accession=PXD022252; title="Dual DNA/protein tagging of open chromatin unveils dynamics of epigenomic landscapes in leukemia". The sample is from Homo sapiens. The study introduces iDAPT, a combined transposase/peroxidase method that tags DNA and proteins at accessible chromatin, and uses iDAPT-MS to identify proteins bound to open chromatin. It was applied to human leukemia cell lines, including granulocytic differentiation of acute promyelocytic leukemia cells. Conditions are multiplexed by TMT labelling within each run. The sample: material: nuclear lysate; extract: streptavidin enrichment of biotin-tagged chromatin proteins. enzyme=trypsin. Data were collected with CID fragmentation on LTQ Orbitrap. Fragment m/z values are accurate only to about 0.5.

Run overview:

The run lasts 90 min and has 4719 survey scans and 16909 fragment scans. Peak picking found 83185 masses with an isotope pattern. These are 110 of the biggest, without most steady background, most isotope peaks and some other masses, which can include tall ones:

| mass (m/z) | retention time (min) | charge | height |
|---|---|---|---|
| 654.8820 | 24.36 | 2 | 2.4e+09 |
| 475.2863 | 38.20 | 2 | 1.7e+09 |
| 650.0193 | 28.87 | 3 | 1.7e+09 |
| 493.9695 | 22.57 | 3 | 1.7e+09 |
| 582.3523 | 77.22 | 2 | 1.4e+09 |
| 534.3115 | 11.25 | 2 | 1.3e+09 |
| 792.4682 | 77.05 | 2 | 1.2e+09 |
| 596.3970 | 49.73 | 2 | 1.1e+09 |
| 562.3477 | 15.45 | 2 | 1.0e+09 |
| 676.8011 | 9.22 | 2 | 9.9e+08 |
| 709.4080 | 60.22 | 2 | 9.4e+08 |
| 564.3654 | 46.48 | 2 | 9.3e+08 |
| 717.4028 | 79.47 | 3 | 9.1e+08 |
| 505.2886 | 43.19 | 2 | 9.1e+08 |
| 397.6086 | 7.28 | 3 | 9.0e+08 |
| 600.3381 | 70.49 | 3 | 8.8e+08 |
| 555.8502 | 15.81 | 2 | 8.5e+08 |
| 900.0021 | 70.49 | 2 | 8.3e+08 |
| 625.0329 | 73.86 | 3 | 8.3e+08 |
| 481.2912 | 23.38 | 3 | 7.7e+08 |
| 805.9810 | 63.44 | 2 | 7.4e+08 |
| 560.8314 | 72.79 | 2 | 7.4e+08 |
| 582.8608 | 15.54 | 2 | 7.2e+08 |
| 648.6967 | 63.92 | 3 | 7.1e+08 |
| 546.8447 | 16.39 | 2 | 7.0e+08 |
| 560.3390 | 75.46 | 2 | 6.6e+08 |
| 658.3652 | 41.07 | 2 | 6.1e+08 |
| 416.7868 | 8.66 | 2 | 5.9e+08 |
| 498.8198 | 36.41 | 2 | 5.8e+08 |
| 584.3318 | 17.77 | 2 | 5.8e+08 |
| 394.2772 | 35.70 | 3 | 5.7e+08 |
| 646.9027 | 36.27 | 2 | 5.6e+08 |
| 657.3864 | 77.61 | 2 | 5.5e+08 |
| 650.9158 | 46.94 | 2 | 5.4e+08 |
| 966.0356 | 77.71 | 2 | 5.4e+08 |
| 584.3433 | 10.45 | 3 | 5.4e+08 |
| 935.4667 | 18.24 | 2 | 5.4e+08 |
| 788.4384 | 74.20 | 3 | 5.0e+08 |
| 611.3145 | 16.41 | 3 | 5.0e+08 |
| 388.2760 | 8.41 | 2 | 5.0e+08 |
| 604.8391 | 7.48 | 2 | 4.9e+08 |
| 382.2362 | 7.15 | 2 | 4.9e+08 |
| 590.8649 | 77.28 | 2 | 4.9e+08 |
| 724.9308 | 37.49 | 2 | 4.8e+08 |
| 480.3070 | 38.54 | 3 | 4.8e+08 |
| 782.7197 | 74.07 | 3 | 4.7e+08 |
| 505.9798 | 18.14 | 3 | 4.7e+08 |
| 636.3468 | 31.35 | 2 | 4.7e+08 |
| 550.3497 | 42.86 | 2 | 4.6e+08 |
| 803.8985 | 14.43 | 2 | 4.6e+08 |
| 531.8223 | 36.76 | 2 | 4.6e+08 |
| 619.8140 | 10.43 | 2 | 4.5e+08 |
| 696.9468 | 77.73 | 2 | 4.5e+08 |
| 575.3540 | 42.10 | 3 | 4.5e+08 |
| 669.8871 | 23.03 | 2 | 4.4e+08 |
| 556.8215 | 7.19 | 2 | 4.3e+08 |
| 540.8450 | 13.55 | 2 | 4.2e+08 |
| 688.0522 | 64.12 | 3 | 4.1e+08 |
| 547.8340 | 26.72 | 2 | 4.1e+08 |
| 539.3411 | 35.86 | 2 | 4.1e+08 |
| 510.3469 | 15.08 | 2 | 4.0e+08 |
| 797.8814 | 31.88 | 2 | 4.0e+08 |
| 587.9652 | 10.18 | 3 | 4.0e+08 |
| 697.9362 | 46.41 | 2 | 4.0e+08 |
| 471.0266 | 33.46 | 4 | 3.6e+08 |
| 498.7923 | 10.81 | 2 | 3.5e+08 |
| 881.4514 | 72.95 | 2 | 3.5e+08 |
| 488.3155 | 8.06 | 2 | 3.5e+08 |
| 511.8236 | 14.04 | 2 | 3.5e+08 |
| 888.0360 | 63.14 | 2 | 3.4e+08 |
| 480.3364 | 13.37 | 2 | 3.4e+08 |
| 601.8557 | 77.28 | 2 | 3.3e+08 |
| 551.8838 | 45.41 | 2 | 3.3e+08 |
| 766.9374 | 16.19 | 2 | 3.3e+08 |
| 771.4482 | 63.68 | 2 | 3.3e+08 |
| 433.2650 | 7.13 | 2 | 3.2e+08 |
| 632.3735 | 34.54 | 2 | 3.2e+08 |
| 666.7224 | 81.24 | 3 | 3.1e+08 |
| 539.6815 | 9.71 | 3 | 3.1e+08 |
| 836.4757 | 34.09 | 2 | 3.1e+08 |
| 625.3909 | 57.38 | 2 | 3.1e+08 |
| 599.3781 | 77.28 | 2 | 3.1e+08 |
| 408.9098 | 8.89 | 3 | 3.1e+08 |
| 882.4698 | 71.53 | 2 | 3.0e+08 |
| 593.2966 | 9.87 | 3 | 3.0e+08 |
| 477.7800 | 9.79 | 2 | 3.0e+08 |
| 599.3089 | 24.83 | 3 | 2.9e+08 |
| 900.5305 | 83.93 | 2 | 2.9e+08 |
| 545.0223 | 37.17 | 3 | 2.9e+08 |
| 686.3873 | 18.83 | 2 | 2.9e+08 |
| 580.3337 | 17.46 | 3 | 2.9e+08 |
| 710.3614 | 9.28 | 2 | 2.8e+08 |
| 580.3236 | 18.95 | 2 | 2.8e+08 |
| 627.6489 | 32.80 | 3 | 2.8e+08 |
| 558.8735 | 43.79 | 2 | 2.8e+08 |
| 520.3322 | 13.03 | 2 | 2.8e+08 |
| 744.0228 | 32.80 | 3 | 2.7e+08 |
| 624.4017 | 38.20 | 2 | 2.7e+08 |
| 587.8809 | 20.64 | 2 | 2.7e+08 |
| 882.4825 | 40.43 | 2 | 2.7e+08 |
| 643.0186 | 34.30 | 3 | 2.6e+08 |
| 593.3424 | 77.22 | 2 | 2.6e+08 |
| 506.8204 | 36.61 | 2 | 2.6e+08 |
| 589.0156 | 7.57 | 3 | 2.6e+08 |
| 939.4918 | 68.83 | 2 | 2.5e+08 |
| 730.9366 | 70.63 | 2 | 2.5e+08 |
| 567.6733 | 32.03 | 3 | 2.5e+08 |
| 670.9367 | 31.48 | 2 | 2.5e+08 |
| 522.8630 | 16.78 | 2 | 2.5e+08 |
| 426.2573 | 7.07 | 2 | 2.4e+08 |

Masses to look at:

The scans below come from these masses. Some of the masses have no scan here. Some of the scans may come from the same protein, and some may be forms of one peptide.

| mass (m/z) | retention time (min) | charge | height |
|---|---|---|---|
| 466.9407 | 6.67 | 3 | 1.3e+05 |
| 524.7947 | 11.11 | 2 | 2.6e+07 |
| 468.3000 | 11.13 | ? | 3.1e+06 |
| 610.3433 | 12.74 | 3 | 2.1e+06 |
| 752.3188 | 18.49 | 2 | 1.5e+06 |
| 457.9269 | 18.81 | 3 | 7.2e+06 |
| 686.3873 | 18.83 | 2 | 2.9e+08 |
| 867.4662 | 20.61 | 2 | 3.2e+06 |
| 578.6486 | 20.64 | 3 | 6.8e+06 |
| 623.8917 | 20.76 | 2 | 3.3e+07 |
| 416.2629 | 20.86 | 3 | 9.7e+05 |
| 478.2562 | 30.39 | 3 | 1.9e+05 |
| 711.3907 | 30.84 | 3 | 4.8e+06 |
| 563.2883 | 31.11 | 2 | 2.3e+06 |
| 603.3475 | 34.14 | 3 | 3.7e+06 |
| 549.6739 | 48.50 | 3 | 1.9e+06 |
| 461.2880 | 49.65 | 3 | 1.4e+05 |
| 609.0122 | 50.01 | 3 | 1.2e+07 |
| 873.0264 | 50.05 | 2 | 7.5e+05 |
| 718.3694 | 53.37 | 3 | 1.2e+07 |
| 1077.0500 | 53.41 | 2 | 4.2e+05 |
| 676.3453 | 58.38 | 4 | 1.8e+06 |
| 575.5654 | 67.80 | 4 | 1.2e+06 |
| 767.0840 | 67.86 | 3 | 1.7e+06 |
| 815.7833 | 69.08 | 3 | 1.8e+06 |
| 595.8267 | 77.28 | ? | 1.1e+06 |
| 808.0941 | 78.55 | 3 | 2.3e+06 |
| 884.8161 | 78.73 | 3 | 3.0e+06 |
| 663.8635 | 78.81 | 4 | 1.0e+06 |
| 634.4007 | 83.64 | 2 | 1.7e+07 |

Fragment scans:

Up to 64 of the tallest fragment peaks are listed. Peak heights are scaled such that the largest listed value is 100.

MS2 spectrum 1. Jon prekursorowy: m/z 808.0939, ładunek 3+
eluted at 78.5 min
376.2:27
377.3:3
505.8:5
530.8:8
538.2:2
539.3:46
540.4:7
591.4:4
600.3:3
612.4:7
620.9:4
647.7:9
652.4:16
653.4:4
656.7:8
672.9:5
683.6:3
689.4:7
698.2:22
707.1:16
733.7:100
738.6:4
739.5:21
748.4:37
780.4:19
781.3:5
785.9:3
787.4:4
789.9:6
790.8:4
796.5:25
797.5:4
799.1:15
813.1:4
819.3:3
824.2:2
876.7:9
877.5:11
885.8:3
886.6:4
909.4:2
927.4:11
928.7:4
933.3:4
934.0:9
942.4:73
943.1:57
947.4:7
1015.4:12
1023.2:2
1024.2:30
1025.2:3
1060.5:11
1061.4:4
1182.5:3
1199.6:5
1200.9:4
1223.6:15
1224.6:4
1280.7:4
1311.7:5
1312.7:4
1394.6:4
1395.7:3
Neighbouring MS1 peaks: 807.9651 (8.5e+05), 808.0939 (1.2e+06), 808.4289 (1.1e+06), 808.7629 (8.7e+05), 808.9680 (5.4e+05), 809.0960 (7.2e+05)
Leading candidate: [TMT6plex]-NMLTEELYGNTFQLYK[TMT6plex]
Assignment confidence: firm, 99%
From: Pumilio homolog 3 (PUM3, Q15397)
Assigned peaks: {"b14^2": 942.4, "y2": 539.3, "b11^2": 748.4, "b15^2": 1024.2, "y1": 376.2, "b10^2": 698.2, "b11-H2O^2": 739.5, "y4": 780.4, "y3": 652.4, "b8": 1223.6, "y5": 927.4, "b7": 1060.5, "b7^2": 530.8, "y2 iso1": 540.4, "b6": 947.4, "b4": 689.4, "b8^2": 612.4, "y8": 1199.6, "y4 iso1": 781.3, "b8 iso1": 1224.6, "b10": 1394.6, "b7 iso1": 1061.4, "y3 iso1": 653.4, "b9": 1280.7, "y8^2": 600.3, "y8-NH3": 1182.5, "b10 iso1": 1395.7, "y1 iso1": 377.3}

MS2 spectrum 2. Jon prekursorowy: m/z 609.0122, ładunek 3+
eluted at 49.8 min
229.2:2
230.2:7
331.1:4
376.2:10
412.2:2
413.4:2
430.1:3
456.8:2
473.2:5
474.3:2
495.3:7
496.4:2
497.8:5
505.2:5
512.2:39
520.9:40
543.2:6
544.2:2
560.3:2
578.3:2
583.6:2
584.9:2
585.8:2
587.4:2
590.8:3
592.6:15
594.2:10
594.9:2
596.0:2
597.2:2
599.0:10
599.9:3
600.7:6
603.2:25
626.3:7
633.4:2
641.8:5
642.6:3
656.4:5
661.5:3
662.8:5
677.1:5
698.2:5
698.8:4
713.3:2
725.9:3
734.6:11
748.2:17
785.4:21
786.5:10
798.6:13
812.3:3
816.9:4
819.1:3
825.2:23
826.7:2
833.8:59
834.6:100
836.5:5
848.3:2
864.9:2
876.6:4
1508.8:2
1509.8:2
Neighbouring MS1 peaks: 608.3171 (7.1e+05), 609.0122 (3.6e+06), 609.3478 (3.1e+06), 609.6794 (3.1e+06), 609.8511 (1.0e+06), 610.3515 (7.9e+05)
Leading candidate: unknown

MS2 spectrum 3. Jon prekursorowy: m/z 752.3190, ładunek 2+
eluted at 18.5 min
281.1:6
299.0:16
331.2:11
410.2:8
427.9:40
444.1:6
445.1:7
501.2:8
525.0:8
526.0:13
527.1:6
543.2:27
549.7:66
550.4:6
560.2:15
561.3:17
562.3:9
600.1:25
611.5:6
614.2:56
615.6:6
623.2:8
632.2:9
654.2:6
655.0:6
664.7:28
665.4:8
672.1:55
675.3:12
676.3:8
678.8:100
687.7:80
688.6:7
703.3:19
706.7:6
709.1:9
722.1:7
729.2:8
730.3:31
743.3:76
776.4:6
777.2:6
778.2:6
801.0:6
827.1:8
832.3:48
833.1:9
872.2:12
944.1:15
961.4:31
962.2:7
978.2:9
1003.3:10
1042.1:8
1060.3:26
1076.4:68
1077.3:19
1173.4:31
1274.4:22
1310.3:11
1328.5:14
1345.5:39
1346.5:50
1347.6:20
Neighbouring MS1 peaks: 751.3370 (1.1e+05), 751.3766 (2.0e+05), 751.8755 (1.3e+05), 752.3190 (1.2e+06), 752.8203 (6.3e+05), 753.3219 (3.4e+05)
Leading candidate: [TMT6plex]-TLGMAEEDEEE and a sodium ion in place of a proton (+21.982 Da), position not fixed by the fragments
Assignment confidence: good, 90%
From: Metaxin-1 (MTX1, Q13505)
Assigned peaks: {"precursor-H2O^2": 743.3, "b8": 1076.4, "b4-H2O": 614.2, "y5": 672.1, "b6": 832.3, "y3": 427.9, "y10": 1173.4, "b7": 961.4, "y4": 543.2, "y9": 1060.3, "b8 iso1": 1077.3, "b5": 703.3, "y2": 299.0, "y4-NH3": 526.0, "a5": 675.3, "y7": 872.2, "b1": 331.2, "y8": 1003.3, "b4": 632.2, "b3": 501.2, "y4-H2O": 525.0, "y3-H2O": 410.2, "b7 iso1": 962.2, "b2": 444.1, "y5-H2O": 654.2, "y2-H2O": 281.1}

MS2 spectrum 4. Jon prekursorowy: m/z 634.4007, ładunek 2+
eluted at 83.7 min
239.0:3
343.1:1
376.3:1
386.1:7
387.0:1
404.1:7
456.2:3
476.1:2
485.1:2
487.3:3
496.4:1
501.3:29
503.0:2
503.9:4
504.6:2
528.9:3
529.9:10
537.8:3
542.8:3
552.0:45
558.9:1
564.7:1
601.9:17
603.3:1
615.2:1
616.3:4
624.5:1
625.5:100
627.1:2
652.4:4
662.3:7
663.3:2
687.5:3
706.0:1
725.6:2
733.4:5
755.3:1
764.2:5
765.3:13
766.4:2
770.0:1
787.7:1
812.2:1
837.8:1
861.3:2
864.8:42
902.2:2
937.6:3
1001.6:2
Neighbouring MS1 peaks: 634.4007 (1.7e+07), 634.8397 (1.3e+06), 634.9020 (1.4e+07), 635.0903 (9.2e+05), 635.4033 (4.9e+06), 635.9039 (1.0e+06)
Leading candidate: [TMT6plex]-LLPVLVHTF
Assignment confidence: firm, 99%
From: Metaxin-1 (MTX1, Q13505)
Assigned peaks: {"precursor-H2O^2": 625.5, "b8^2": 552.0, "b6": 864.8, "b7^2": 501.3, "b5": 765.3, "y3": 404.1, "y3-H2O": 386.1, "y5": 616.3, "b4": 652.4, "b2": 456.2, "b5 iso1": 766.4, "b7": 1001.6, "y4-H2O": 485.1, "y3-H2O iso1": 387.0}

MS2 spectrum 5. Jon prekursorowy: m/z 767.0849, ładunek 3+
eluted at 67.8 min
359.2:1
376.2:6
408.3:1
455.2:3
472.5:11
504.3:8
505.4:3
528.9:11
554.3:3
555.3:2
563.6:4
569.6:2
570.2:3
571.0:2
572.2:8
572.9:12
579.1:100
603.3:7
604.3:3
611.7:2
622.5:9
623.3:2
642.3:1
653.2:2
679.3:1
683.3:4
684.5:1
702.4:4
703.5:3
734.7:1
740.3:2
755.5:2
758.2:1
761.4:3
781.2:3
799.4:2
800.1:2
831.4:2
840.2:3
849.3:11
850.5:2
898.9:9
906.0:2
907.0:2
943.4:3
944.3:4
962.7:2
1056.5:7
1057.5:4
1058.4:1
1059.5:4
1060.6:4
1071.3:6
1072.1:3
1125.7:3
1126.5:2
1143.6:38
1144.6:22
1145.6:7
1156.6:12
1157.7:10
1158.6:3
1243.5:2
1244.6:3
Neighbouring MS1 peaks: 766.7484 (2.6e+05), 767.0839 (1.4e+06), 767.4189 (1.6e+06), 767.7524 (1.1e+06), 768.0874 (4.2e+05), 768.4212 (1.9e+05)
Leading candidate: [TMT6plex]-EPVQMELSPPMEVVQK[TMT6plex]
Assignment confidence: firm, 99%
From: RE1-silencing transcription factor (REST, Q13127)
Assigned peaks: {"y8^2": 579.1, "b8": 1143.6, "b8 iso1": 1144.6, "y8": 1156.6, "b13^2": 849.3, "b6^2": 472.5, "b7^2": 528.9, "y8 iso1": 1157.7, "b14^2": 898.9, "y9^2": 622.5, "y2": 504.3, "b8^2": 572.2, "y3": 603.3, "b7": 1056.5, "y1": 376.2, "y4": 702.4, "b7 iso1": 1057.5, "b4": 683.3, "y7": 1059.5, "b6": 943.4, "y2 iso1": 505.4, "y3 iso1": 604.3, "b3": 555.3, "b4 iso1": 684.5}

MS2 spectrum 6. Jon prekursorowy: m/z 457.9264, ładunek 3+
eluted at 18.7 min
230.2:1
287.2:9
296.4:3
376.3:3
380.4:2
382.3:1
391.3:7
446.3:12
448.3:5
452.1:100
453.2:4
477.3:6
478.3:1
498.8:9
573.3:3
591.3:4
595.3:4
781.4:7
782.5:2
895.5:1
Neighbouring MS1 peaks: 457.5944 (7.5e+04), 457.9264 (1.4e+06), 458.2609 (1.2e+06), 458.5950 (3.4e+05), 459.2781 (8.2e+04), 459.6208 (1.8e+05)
Leading candidate: [TMT6plex]-TYTWNTK[TMT6plex]
Assignment confidence: good, 95%
From: Pre-mRNA-processing factor 40 homolog A (PRPF40A, O75400)
Assigned peaks: {"precursor-H2O^3": 452.1, "y3-H2O^2": 287.2, "b6^2": 498.8, "b4": 781.4, "b4^2": 391.3, "y2": 477.3, "b5^2": 448.3, "b3": 595.3, "y3": 591.3, "y3^2": 296.4, "y1": 376.3, "y3-H2O": 573.3, "b4 iso1": 782.5, "y2 iso1": 478.3, "b5": 895.5}

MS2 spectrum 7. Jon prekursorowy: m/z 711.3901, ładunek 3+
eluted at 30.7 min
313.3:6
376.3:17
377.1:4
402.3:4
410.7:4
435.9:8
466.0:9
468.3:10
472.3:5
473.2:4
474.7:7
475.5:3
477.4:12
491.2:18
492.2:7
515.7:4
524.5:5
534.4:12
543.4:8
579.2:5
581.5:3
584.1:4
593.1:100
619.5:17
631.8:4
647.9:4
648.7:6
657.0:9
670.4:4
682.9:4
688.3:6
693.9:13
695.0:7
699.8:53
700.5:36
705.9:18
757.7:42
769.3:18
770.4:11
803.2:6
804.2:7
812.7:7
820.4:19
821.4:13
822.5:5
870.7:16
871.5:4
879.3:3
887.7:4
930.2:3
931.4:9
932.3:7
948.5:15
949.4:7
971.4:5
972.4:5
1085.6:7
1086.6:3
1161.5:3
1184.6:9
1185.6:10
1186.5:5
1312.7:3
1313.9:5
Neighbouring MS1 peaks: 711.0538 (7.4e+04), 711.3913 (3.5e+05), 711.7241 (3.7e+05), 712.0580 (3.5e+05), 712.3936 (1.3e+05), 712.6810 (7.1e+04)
Leading candidate: [TMT6plex]-ELPTVTTNVQNSQDK[TMT6plex]
Assignment confidence: firm, 99%
From: RAD51-associated protein 1 (RAD51AP1, Q96B01)
Assigned peaks: {"b9^2": 593.1, "b12^2": 757.7, "y5": 820.4, "b5": 769.3, "y2": 491.2, "y3": 619.5, "y1": 376.3, "y6": 948.5, "b7-H2O^2": 477.4, "b8-H2O^2": 534.4, "b5 iso1": 770.4, "b9": 1184.6, "y6-NH3": 931.4, "b10^2": 657.0, "b6^2": 435.9, "b8^2": 543.4, "y6^2": 474.7, "y6 iso1": 949.4, "y2 iso1": 492.2, "b8": 1085.6, "y6-NH3 iso1": 932.3, "y4-H2O": 688.3, "b7": 971.4, "b2": 472.3, "y14^2": 887.7, "y1 iso1": 377.1, "y9^2": 631.8, "b10-H2O^2": 647.9, "y5^2": 410.7, "b4": 670.4, "b8 iso1": 1086.6, "y8^2": 581.5, "b10": 1312.7, "y8": 1161.5}

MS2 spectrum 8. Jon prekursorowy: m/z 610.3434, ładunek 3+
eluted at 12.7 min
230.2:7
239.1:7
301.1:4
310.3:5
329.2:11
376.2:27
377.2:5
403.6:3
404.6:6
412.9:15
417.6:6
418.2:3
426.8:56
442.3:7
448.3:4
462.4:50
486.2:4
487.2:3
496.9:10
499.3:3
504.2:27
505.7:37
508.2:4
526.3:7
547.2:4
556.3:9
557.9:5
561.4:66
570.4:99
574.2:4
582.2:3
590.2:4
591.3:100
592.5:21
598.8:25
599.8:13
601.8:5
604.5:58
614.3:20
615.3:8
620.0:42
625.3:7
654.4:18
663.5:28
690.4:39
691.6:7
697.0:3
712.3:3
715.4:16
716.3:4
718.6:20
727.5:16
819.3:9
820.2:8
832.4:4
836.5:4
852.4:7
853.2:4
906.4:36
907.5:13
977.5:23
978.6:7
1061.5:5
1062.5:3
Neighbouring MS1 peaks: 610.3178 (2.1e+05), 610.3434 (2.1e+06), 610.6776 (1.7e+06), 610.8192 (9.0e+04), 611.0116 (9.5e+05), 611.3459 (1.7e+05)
Leading candidate: [TMT6plex]-VIGDTHASEVSQK[TMT6plex]
Assignment confidence: firm, 99%
From: Transport and Golgi organization protein 1 homolog (MIA3, Q5JRA6)
Assigned peaks: {"y3": 591.3, "b9^2": 570.4, "b9-H2O^2": 561.4, "precursor-H2O^3": 604.5, "b6^2": 426.8, "b7^2": 462.4, "b10^2": 620.0, "y4": 690.4, "b8^2": 505.7, "y6": 906.4, "b11^2": 663.5, "y1": 376.2, "y2": 504.2, "y7": 977.5, "y3 iso1": 592.5, "b12-H2O^2": 718.6, "b4": 614.3, "b11-H2O^2": 654.4, "b5": 715.4, "b12^2": 727.5, "y6 iso1": 907.5, "b1": 329.2, "b8-H2O^2": 496.9, "y5": 819.3, "b4 iso1": 615.3, "b6": 852.4, "b2": 442.3, "y7 iso1": 978.6, "y1 iso1": 377.2, "y8^2": 557.9, "b6 iso1": 853.2, "a1": 301.1, "y2-H2O": 486.2, "b5 iso1": 716.3, "b3": 499.3}

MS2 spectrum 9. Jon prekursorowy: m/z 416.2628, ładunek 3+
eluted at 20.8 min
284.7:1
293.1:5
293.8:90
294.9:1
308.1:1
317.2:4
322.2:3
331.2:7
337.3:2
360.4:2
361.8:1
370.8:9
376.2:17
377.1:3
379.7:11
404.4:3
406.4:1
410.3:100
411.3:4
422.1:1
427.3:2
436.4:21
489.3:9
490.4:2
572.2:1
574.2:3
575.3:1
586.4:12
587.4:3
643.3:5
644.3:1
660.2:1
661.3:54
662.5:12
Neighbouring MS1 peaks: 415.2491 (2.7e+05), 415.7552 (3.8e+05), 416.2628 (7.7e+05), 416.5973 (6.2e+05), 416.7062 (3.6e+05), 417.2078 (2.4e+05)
Leading candidate: [TMT6plex]-SLSGSPLK[TMT6plex]
Assignment confidence: firm, 98%
From: Tyrosine-protein kinase BAZ1B (BAZ1B, Q9UIG0)
Assigned peaks: {"precursor-H2O^3": 410.3, "y3^2": 293.8, "b5": 661.3, "b7^2": 436.4, "y1": 376.2, "y3": 586.4, "b6^2": 379.7, "b6-H2O^2": 370.8, "y2": 489.3, "b5^2": 331.2, "b5-H2O": 643.3, "b1": 317.2, "b4": 574.2, "y3 iso1": 587.4, "b5-H2O^2": 322.2, "y1 iso1": 377.1, "y4^2": 337.3, "y2 iso1": 490.4, "b7-H2O^2": 427.3, "b4 iso1": 575.3, "b5-H2O iso1": 644.3}

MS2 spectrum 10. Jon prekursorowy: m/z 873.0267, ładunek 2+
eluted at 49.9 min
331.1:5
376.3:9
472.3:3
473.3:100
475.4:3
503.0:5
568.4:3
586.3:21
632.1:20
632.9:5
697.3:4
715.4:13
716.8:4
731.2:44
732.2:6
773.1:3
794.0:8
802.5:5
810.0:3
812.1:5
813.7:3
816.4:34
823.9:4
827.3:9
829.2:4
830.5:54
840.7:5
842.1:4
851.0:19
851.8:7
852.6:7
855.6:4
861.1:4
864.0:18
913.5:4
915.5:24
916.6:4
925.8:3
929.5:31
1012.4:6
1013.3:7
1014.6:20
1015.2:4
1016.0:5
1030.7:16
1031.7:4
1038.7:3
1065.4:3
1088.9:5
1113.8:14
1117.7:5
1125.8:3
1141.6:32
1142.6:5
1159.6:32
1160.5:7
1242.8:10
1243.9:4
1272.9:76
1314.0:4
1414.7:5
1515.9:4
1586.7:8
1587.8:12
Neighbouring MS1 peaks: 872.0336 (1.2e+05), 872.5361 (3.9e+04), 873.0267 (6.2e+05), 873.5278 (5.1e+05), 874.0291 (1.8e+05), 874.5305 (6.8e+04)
Leading candidate: [TMT6plex]-TTAEVVVTEIPK[TMT6plex]
Assignment confidence: firm, 99%
From: 60 kDa heat shock protein, mitochondrial (HSPD1, P10809)
Assigned peaks: {"y2": 473.3, "b10": 1272.9, "b6": 830.5, "b5": 731.2, "y5": 816.4, "b9-H2O": 1141.6, "b9": 1159.6, "b7": 929.5, "y6": 915.5, "y3": 586.3, "y7": 1014.6, "b4": 632.1, "precursor-H2O^2": 864.0, "b8": 1030.7, "y8": 1113.8, "y4": 715.4, "y9": 1242.8, "y1": 376.3, "b9 iso1": 1160.5, "b5 iso1": 732.2, "b8-H2O": 1012.4, "b9-H2O iso1": 1142.6, "y11": 1414.7, "b1": 331.1, "b4 iso1": 632.9, "a6": 802.5, "y9 iso1": 1243.9, "b8 iso1": 1031.7, "y6 iso1": 916.6, "y3-H2O": 568.4, "a3": 475.4}

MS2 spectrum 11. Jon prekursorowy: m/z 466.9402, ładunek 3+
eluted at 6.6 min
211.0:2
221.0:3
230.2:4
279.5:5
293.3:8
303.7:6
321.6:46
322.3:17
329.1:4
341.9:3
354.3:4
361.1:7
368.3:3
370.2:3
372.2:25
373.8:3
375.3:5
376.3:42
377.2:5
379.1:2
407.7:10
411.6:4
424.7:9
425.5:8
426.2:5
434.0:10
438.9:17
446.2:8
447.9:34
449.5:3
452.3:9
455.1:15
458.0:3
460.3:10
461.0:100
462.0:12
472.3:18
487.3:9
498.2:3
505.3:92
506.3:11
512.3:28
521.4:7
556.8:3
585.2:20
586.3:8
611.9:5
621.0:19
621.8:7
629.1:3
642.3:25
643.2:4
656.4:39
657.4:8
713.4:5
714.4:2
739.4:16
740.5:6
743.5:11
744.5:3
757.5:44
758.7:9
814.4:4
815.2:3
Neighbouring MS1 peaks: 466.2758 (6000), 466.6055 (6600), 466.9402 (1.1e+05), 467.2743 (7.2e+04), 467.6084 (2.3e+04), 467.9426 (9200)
Leading candidate: [TMT6plex]-NQIATHEK[TMT6plex]
Assignment confidence: firm, 99%
From: Transport and Golgi organization protein 1 homolog (MIA3, Q5JRA6)
Assigned peaks: {"precursor-H2O^3": 461.0, "y2": 505.3, "y3^2": 321.6, "b5": 757.5, "y1": 376.3, "b4": 656.4, "b6^2": 447.9, "b7^2": 512.3, "y4^2": 372.2, "y3": 642.3, "b2": 472.3, "b6-H2O^2": 438.9, "b5-H2O": 739.4, "y2 iso1": 506.3, "y4": 743.5, "y5^2": 407.7, "y2-H2O": 487.3, "b4 iso1": 657.4, "b5-H2O iso1": 740.5, "y1 iso1": 377.2, "y5": 814.4, "y3 iso1": 643.2, "y4 iso1": 744.5}

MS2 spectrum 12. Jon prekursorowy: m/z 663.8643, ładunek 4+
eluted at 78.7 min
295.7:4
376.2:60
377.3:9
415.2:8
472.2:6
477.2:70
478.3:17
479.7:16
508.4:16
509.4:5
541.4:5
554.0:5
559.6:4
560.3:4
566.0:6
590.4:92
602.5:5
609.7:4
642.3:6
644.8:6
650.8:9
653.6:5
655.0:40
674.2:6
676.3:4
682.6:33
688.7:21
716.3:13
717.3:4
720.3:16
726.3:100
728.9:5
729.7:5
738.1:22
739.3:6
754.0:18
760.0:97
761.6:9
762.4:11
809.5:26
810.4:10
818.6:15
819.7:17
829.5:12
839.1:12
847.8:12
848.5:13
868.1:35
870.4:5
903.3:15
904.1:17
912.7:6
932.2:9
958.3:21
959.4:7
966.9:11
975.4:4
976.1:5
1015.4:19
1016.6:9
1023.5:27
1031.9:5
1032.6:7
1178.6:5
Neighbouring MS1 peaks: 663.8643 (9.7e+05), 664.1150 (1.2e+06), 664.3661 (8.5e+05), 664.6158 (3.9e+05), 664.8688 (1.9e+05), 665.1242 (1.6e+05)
Leading candidate: [TMT6plex]-ELEDLEGYQN[Deamidated]TIVAGSLITK[TMT6plex]
Assignment confidence: good, 90%
From: Pre-mRNA-processing factor 40 homolog A (PRPF40A, O75400)
Assigned peaks: {"y3": 590.4, "y2": 477.2, "y1": 376.2, "b13^2": 868.1, "b12-H2O^2": 809.5, "y12^2": 738.1, "b7": 1015.4, "y13^2": 819.7, "y2 iso1": 478.3, "b6^2": 479.7, "b12^2": 818.6, "b14^2 or y15-H2O^2": 903.3, "b4": 716.3, "y14^2": 847.8, "b5 or y6-H2O": 829.5, "y14-H2O^2": 839.1, "b7 iso1": 1016.6, "b15^2": 932.2, "y1 iso1": 377.3, "y9^2": 566.0, "y15^2": 912.7, "b2": 472.2, "b8": 1178.6, "y12-H2O^2": 728.9, "b17^2": 1031.9, "y3^2": 295.7, "b16^2": 975.4, "b4 iso1": 717.3}

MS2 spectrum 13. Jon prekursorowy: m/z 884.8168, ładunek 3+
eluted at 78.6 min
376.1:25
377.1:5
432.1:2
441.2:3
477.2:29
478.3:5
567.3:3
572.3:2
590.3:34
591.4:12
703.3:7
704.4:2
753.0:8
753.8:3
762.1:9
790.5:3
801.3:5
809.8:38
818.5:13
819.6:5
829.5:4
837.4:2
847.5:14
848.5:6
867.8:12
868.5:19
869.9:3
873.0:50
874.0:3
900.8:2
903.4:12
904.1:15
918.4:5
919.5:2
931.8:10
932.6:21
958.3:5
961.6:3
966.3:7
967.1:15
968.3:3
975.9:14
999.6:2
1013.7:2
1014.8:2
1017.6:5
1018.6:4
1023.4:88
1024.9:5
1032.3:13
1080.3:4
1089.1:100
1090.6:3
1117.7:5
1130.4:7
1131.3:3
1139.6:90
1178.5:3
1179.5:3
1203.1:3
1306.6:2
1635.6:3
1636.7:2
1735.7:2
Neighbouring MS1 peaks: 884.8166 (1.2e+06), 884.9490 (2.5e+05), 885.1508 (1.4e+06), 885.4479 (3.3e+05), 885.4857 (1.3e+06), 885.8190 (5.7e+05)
The same neutral mass as scan 12, at another charge and at about the same time. The peaks in common include scan 12's b12^2, b13^2, b15^2, b16^2, b17^2, y1, y2 and y3.
Leading candidate: [TMT6plex]-ELEDLEGYQN[Deamidated]TIVAGSLITK[TMT6plex]
Assignment confidence: good, 90%
From: Pre-mRNA-processing factor 40 homolog A (PRPF40A, O75400)
Assigned peaks: {"b18^2": 1089.1, "b17-H2O^2": 1023.4, "b12-H2O^2": 809.8, "y3": 590.3, "y2": 477.2, "y1": 376.1, "y6": 847.5, "b16^2": 975.9, "b17^2": 1032.3, "b12^2": 818.5, "y3 iso1": 591.4, "b13^2": 867.8, "b14^2 or y15-H2O^2": 903.4, "b15^2": 931.8, "b11^2": 762.1, "y4": 703.3, "y6 iso1": 848.5, "y1 iso1": 377.1, "y8": 1017.6, "b6": 958.3, "y2 iso1": 478.3, "y7": 918.4, "y8 iso1": 1018.6, "y5": 790.5, "b8": 1178.5, "b12": 1635.6, "b12 iso1": 1636.7, "y4 iso1": 704.4, "y7 iso1": 919.5, "y3-H2O": 572.3, "y8-H2O": 999.6, "b9": 1306.6}

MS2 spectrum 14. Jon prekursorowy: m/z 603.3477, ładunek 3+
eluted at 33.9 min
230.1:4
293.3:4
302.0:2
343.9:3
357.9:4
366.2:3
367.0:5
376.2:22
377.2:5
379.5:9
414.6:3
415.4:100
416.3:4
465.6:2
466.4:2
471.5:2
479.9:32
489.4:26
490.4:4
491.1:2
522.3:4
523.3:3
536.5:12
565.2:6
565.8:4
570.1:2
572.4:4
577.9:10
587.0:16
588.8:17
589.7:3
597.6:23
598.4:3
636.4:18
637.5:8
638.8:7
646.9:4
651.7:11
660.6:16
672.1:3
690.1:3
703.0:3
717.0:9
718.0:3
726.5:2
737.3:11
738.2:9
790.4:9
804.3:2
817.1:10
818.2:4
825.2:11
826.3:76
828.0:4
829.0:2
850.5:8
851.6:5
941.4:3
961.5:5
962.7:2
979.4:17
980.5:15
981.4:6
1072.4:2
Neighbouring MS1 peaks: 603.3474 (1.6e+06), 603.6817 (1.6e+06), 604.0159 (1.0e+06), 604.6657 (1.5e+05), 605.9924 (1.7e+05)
Leading candidate: [TMT6plex]-AQREDELTFIK[TMT6plex]
Assignment confidence: firm, 99%
From: 1-phosphatidylinositol 4,5-bisphosphate phosphodiesterase gamma-1 (PLCG1, P19174)
Assigned peaks: {"b5^2": 415.4, "b6^2": 479.9, "y2": 489.4, "precursor-H2O^3": 597.6, "y1": 376.2, "y3": 636.4, "y6": 979.4, "b9^2": 660.6, "b8^2": 587.0, "b7^2": 536.5, "y4": 737.3, "b9-H2O^2 or b9-NH3^2": 651.7, "b8-H2O^2": 577.9, "b10^2": 717.0, "y3 iso1": 637.5, "y5": 850.5, "y1 iso1": 377.2, "y5 iso1": 851.6}

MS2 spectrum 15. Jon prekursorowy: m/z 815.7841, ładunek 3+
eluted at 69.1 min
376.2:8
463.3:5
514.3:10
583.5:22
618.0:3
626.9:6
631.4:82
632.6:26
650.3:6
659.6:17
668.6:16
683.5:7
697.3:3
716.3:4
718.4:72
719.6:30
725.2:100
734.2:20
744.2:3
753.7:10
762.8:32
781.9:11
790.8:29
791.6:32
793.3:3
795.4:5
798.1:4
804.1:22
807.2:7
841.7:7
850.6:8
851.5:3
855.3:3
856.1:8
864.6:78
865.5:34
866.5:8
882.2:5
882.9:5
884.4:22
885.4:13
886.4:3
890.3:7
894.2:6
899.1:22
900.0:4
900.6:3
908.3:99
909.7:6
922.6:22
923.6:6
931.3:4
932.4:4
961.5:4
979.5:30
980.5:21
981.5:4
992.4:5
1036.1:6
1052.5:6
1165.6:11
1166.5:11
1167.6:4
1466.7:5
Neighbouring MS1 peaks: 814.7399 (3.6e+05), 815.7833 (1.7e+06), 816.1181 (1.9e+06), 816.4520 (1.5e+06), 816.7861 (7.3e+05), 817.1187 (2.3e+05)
Leading candidate: [TMT6plex]-GLNPDGTPALSTLGGFSPASK[TMT6plex]
Assignment confidence: firm, 99%
From: Cyclin-L1 (CCNL1, Q9UK58)
Assigned peaks: {"b13-H2O^2": 725.2, "b17^2": 908.3, "y4": 631.4, "b16^2": 864.6, "y5": 718.4, "y6": 865.5, "b14^2": 762.8, "y8": 979.5, "y5 iso1": 719.6, "b15^2": 790.8, "b10^2": 583.5, "y7": 922.6, "b7": 884.4, "b17-H2O^2": 899.1, "y8 iso1": 980.5, "b13^2": 734.2, "b12-H2O^2": 668.6, "b7 iso1": 885.4, "y14^2 or b15-H2O^2": 781.9, "b10": 1165.6, "b14-H2O^2": 753.7, "b3": 514.3, "y6 iso1": 866.5, "y1": 376.2, "y7 iso1": 923.6, "b9": 1052.5, "b11^2": 626.9, "y2": 463.3, "b13": 1466.7, "y8-H2O": 961.5, "y12^2": 697.3, "b11-H2O^2": 618.0}

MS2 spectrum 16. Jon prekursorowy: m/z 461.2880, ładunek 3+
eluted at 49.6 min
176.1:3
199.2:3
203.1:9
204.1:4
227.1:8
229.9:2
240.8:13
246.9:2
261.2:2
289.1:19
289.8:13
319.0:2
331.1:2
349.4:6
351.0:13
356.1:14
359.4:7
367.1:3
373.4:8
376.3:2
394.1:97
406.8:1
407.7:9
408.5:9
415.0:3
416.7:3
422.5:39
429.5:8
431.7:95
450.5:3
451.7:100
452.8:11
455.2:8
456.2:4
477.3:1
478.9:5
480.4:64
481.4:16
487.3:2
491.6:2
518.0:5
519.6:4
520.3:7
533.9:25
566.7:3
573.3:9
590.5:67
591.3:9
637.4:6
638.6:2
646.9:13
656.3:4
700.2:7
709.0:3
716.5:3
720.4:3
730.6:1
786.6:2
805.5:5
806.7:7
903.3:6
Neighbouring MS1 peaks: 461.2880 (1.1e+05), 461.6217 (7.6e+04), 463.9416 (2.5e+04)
Leading candidate: [TMT6plex]-HLPPAALHLIA
Assignment confidence: firm, 99%
From: Tyrosine-protein kinase BAZ1B (BAZ1B, Q9UIG0)
Assigned peaks: {"y9^2": 451.7, "b9^3": 394.1, "b10^3": 431.7, "b9^2": 590.5, "b2": 480.4, "b8^2": 533.9, "b3^2": 289.1, "b2 iso1": 481.4, "b10^2": 646.9, "b2^2": 240.8, "y2": 203.1, "b6^2": 408.5, "b5^2": 373.4, "y4^2": 227.1, "precursor-H2O^3": 455.2, "y6": 637.4, "y8": 805.5, "b4-H2O": 656.3, "b1": 367.1, "y6 iso1": 638.6}

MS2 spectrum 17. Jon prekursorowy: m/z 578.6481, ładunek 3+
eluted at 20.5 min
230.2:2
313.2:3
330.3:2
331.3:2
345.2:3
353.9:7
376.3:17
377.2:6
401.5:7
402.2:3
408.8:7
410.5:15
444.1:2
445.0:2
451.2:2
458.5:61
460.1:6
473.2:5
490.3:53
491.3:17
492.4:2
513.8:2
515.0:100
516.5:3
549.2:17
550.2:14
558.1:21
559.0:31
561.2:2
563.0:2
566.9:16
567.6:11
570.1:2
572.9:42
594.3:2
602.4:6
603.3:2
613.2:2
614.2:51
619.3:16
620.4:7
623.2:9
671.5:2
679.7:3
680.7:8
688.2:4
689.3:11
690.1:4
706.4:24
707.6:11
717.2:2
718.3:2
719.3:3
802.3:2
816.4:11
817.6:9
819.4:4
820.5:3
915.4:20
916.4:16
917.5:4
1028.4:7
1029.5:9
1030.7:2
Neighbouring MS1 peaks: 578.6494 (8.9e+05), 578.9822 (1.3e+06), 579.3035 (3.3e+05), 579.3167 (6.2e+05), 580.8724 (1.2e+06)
Leading candidate: [TMT6plex]-DNEEVVLSENK[TMT6plex]
Assignment confidence: firm, 99%
From: Centromere protein Q (CENPQ, Q7L2Z9)
Assigned peaks: {"b7^2": 515.0, "b6^2": 458.5, "y2": 490.3, "precursor-H2O^3": 572.9, "y4": 706.4, "b8^2": 558.1, "b6": 915.4, "b8-H2O^2": 549.2, "y2 iso1": 491.3, "y1": 376.3, "y3": 619.3, "y5^2": 410.5, "y4 iso1": 707.6, "b5": 816.4, "y4-NH3 or a4": 689.3, "b9^2": 623.2, "b5^2": 408.8, "b7": 1028.4, "y3 iso1": 620.4, "y3-NH3": 602.4, "y1 iso1": 377.2, "y5": 819.4, "b1": 345.2, "y3-NH3 iso1": 603.3, "b4": 717.2}

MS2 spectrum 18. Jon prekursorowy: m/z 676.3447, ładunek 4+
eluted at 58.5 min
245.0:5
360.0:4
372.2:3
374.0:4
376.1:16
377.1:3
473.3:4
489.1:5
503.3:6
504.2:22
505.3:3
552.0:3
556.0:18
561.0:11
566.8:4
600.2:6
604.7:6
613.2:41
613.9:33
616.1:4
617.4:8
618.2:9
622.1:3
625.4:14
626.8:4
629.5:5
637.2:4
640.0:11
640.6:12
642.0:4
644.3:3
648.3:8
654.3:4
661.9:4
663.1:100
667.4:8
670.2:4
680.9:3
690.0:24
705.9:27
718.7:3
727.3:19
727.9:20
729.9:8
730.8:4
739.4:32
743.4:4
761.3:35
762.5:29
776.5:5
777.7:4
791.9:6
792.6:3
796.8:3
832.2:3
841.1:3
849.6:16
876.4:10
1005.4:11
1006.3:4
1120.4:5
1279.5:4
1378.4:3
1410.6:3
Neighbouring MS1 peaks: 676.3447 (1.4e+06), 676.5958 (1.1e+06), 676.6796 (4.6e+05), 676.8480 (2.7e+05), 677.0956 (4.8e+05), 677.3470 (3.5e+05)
Leading candidate: [TMT6plex]-DSETVDEDEEVDPALTVGT[Dehydrated]IK[TMT6plex]
Assignment confidence: tentative, 55%
Other contenders: [TMT6plex]-DSETVDEDEEVDPALT[Dehydrated]VGTIK[TMT6plex] (speculative, 30%)
The peaks do not settle the modification site.
From: Protein RRP5 homolog (PDCD11, Q14690)
Assigned peaks, assuming the first: {"y11^2": 663.1, "y10^2": 613.2, "b5": 761.3, "b11^2": 739.4, "b10^2": 690.0, "y12^2": 727.9, "y9^2": 556.0, "y1": 376.1, "y14^2": 849.6, "b9^2": 625.4, "b7": 1005.4, "b8^2 or b3": 561.0, "b6": 876.4, "y13^2": 791.9, "y4": 629.5, "b8": 1120.4, "b7 iso1": 1006.3, "b5-H2O": 743.4, "b4-H2O": 644.3, "y1 iso1": 377.1, "b12^2": 796.8, "b10": 1378.4}

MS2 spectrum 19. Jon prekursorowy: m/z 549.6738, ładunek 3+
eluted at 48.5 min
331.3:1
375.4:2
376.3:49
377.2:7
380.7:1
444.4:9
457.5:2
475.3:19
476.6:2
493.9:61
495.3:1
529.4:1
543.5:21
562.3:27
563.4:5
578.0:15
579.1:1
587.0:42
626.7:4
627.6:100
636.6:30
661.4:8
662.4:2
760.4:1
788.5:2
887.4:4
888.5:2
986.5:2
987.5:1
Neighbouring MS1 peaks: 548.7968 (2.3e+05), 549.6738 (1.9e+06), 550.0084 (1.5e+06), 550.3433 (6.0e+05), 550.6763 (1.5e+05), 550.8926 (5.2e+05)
Leading candidate: [TMT6plex]-SSSSPLVVVSVK[TMT6plex]
Assignment confidence: firm, 99%
From: RAD51-associated protein 1 (RAD51AP1, Q96B01)
Assigned peaks: {"b11-H2O^2": 627.6, "b8^2": 493.9, "y1": 376.3, "b10^2": 587.0, "b11^2": 636.6, "y3": 562.3, "b9^2": 543.5, "y2": 475.3, "b10-H2O^2": 578.0, "b7^2": 444.4, "y4": 661.4, "y1 iso1": 377.2, "y3 iso1": 563.4, "b7": 887.4, "b8": 986.5, "y4 iso1": 662.4, "b7 iso1": 888.5, "b8 iso1": 987.5, "y5": 760.4}

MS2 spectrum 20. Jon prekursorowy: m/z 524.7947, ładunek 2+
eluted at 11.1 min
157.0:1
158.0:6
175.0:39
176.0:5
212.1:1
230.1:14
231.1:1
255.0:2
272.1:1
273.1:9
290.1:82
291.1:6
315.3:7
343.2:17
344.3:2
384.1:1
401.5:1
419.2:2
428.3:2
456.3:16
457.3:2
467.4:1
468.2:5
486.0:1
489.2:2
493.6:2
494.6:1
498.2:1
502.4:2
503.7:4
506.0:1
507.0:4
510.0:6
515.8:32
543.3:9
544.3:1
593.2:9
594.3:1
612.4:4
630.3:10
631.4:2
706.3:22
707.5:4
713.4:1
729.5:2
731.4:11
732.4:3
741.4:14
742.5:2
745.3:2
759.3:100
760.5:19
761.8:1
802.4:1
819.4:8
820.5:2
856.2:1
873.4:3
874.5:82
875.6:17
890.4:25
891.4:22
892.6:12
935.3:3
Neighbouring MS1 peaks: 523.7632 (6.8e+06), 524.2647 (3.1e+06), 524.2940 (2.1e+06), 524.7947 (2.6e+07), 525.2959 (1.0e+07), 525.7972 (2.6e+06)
Leading candidate: [TMT6plex]-LLSSEDR
Assignment confidence: firm, 99%
From: Tyrosine-protein kinase BAZ1B (BAZ1B, Q9UIG0) (or a close relative)
Assigned peaks: {"b5": 759.3, "y2": 290.1, "b6": 874.5, "y1": 175.0, "precursor-H2O^2": 515.8, "y6": 706.3, "b5 iso1": 760.5, "b6 iso1": 875.6, "b1": 343.2, "b2": 456.3, "b5-H2O": 741.4, "a5": 731.4, "b4": 630.3, "b3": 543.3, "y5": 593.2, "y2-NH3": 273.1, "a1": 315.3, "y1-NH3": 158.0, "b4-H2O": 612.4, "b2 iso1": 457.3, "a2": 428.3, "y3": 419.2, "b4 iso1": 631.4, "b5-H2O iso1": 742.5, "b3 iso1": 544.3, "y5 iso1": 594.3}

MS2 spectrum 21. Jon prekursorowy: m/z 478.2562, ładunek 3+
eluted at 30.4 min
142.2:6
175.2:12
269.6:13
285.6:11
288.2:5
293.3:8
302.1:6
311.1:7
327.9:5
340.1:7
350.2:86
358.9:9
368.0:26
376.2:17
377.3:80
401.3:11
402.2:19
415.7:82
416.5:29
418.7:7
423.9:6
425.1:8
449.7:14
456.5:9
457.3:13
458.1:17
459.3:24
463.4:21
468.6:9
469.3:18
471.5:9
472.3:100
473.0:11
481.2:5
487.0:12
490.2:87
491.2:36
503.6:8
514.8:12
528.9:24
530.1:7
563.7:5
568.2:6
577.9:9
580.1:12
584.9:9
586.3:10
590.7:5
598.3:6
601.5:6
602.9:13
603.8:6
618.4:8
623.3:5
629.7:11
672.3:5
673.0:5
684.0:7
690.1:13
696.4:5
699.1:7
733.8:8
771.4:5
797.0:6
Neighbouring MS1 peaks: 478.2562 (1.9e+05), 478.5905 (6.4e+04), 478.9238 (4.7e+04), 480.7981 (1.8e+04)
Leading candidate: [TMT6plex]-HAFNMLISDR
Assignment confidence: firm, 99%
From: Polypeptide N-acetylgalactosaminyltransferase 11 (GALNT11, Q8NCW6)
Assigned peaks: {"y4": 490.2, "b4^2": 350.2, "b5^2": 415.7, "y3": 377.3, "y4 iso1": 491.2, "y6^2": 368.0, "b7^2": 528.9, "b6-H2O^2": 463.4, "y1": 175.2, "b9^2": 629.7, "b3^2 or y5-H2O^2": 293.3, "y5^2": 302.1}

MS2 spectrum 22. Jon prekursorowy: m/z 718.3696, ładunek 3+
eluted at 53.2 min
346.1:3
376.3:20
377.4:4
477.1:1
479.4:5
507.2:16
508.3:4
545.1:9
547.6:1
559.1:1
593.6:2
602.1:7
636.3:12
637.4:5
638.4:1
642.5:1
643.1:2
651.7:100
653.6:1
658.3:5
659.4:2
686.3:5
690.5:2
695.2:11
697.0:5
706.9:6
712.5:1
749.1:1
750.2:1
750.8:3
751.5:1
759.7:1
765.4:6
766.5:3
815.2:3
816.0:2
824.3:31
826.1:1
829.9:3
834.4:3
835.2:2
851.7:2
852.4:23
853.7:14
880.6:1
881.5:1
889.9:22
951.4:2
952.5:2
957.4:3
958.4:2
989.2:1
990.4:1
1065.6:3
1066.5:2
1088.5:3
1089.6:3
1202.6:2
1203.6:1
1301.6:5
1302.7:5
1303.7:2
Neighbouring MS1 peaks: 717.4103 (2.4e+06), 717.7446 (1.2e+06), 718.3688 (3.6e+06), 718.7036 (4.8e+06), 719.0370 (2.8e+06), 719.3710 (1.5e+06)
Leading candidate: [TMT6plex]-SLDIGNQMNVSEEMK[TMT6plex]
Assignment confidence: firm, 99%
From: SCY1-like protein 2 (SCYL2, Q6P3W7)
Assigned peaks: {"b10^2": 651.7, "b13^2": 824.3, "y5": 852.4, "b14^2": 889.9, "y1": 376.3, "y2": 507.2, "y13-H2O^2 or y13-NH3^2": 853.7, "y3": 636.3, "b11^2": 695.2, "b8^2 or b3": 545.1, "y4": 765.4, "b7^2": 479.4, "y3 iso1": 637.4, "b10 iso1": 1302.7, "b4": 658.3, "b10": 1301.6, "y1 iso1": 377.4, "y2 iso1": 508.3, "b7": 957.4, "b8": 1088.5, "y7": 1065.6, "y5-H2O": 834.4, "y4 iso1": 766.5, "b8 iso1": 1089.6, "b4 iso1": 659.4, "b7 iso1": 958.4, "y6": 951.4, "b9": 1202.6, "y7 iso1": 1066.5, "y5-H2O iso1": 835.2, "b9 iso1": 1203.6}

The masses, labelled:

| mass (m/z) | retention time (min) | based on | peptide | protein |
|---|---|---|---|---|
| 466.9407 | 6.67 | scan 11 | [TMT6plex]-NQIATHEK[TMT6plex] | MIA3 |
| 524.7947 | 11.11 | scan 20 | [TMT6plex]-LLSSEDR | BAZ1B (or a close relative) |
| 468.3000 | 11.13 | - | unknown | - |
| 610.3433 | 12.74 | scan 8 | [TMT6plex]-VIGDTHASEVSQK[TMT6plex] | MIA3 |
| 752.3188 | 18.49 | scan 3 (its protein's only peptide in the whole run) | [TMT6plex]-TLGMAEEDEEE, carrying a sodium ion in place of a proton (+21.982 Da) at an undetermined site | MTX1 (rests on one peptide) |
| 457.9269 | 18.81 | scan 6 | [TMT6plex]-TYTWNTK[TMT6plex] | PRPF40A |
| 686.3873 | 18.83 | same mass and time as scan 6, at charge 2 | [TMT6plex]-TYTWNTK[TMT6plex] | PRPF40A |
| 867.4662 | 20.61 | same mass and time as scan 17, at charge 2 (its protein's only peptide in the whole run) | [TMT6plex]-DNEEVVLSENK[TMT6plex] | CENPQ (rests on one peptide) |
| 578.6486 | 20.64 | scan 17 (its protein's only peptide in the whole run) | [TMT6plex]-DNEEVVLSENK[TMT6plex] | CENPQ (rests on one peptide) |
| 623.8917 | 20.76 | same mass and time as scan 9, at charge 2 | [TMT6plex]-SLSGSPLK[TMT6plex] | BAZ1B |
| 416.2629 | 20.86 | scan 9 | [TMT6plex]-SLSGSPLK[TMT6plex] | BAZ1B |
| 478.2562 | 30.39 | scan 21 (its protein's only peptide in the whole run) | [TMT6plex]-HAFNMLISDR | GALNT11 (rests on one peptide) |
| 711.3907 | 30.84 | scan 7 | [TMT6plex]-ELPTVTTNVQNSQDK[TMT6plex] | RAD51AP1 |
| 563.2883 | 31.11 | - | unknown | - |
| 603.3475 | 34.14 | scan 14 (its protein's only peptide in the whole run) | [TMT6plex]-AQREDELTFIK[TMT6plex] | PLCG1 (rests on one peptide) |
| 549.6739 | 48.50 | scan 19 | [TMT6plex]-SSSSPLVVVSVK[TMT6plex] | RAD51AP1 |
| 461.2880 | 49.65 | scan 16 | [TMT6plex]-HLPPAALHLIA | BAZ1B |
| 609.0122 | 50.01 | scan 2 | unknown | - |
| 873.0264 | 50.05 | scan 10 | [TMT6plex]-TTAEVVVTEIPK[TMT6plex] | HSPD1 |
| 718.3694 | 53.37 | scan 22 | [TMT6plex]-SLDIGNQMNVSEEMK[TMT6plex] | SCYL2 |
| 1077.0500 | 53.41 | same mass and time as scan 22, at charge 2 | [TMT6plex]-SLDIGNQMNVSEEMK[TMT6plex] | SCYL2 |
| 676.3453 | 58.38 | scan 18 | [TMT6plex]-DSETVDEDEEVDPALTVGT[Dehydrated]IK[TMT6plex] (site uncertain) | PDCD11 |
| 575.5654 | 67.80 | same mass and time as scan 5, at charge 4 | [TMT6plex]-EPVQMELSPPMEVVQK[TMT6plex] | REST |
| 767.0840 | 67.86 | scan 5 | [TMT6plex]-EPVQMELSPPMEVVQK[TMT6plex] | REST |
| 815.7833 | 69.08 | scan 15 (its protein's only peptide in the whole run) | [TMT6plex]-GLNPDGTPALSTLGGFSPASK[TMT6plex] | CCNL1 (rests on one peptide) |
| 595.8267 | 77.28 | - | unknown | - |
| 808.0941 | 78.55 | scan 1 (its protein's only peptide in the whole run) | [TMT6plex]-NMLTEELYGNTFQLYK[TMT6plex] | PUM3 (rests on one peptide) |
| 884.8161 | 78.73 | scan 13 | [TMT6plex]-ELEDLEGYQN[Deamidated]TIVAGSLITK[TMT6plex] | PRPF40A |
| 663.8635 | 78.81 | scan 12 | [TMT6plex]-ELEDLEGYQN[Deamidated]TIVAGSLITK[TMT6plex] | PRPF40A |
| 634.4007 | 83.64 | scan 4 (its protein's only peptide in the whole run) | [TMT6plex]-LLPVLVHTF | MTX1 (rests on one peptide) |

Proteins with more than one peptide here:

- Scans 3 and 4: 2 peptides of Metaxin-1 (MTX1, Q13505). These scans cover residues 253-261 and 456-466 of its 466 residues.
- Scans 6, 12 and 13: 2 peptides of Pre-mRNA-processing factor 40 homolog A (PRPF40A, O75400). These scans cover residues 214-233 and 387-393 of its 957 residues.
- Scans 7 and 19: 2 peptides of RAD51-associated protein 1 (RAD51AP1, Q96B01). These scans cover residues 109-123 and 315-326 of its 352 residues.
- Scans 8 and 11: 2 peptides of Transport and Golgi organization protein 1 homolog (MIA3, Q5JRA6). These scans cover residues 1089-1101 and 1589-1596 of its 1907 residues.
- Scans 9, 16 and 20: 3 peptides of Tyrosine-protein kinase BAZ1B (BAZ1B, Q9UIG0). These scans cover residues 345-352, 470-480 and 505-511 of its 1483 residues. 1 of the peptides could also come from a close relative.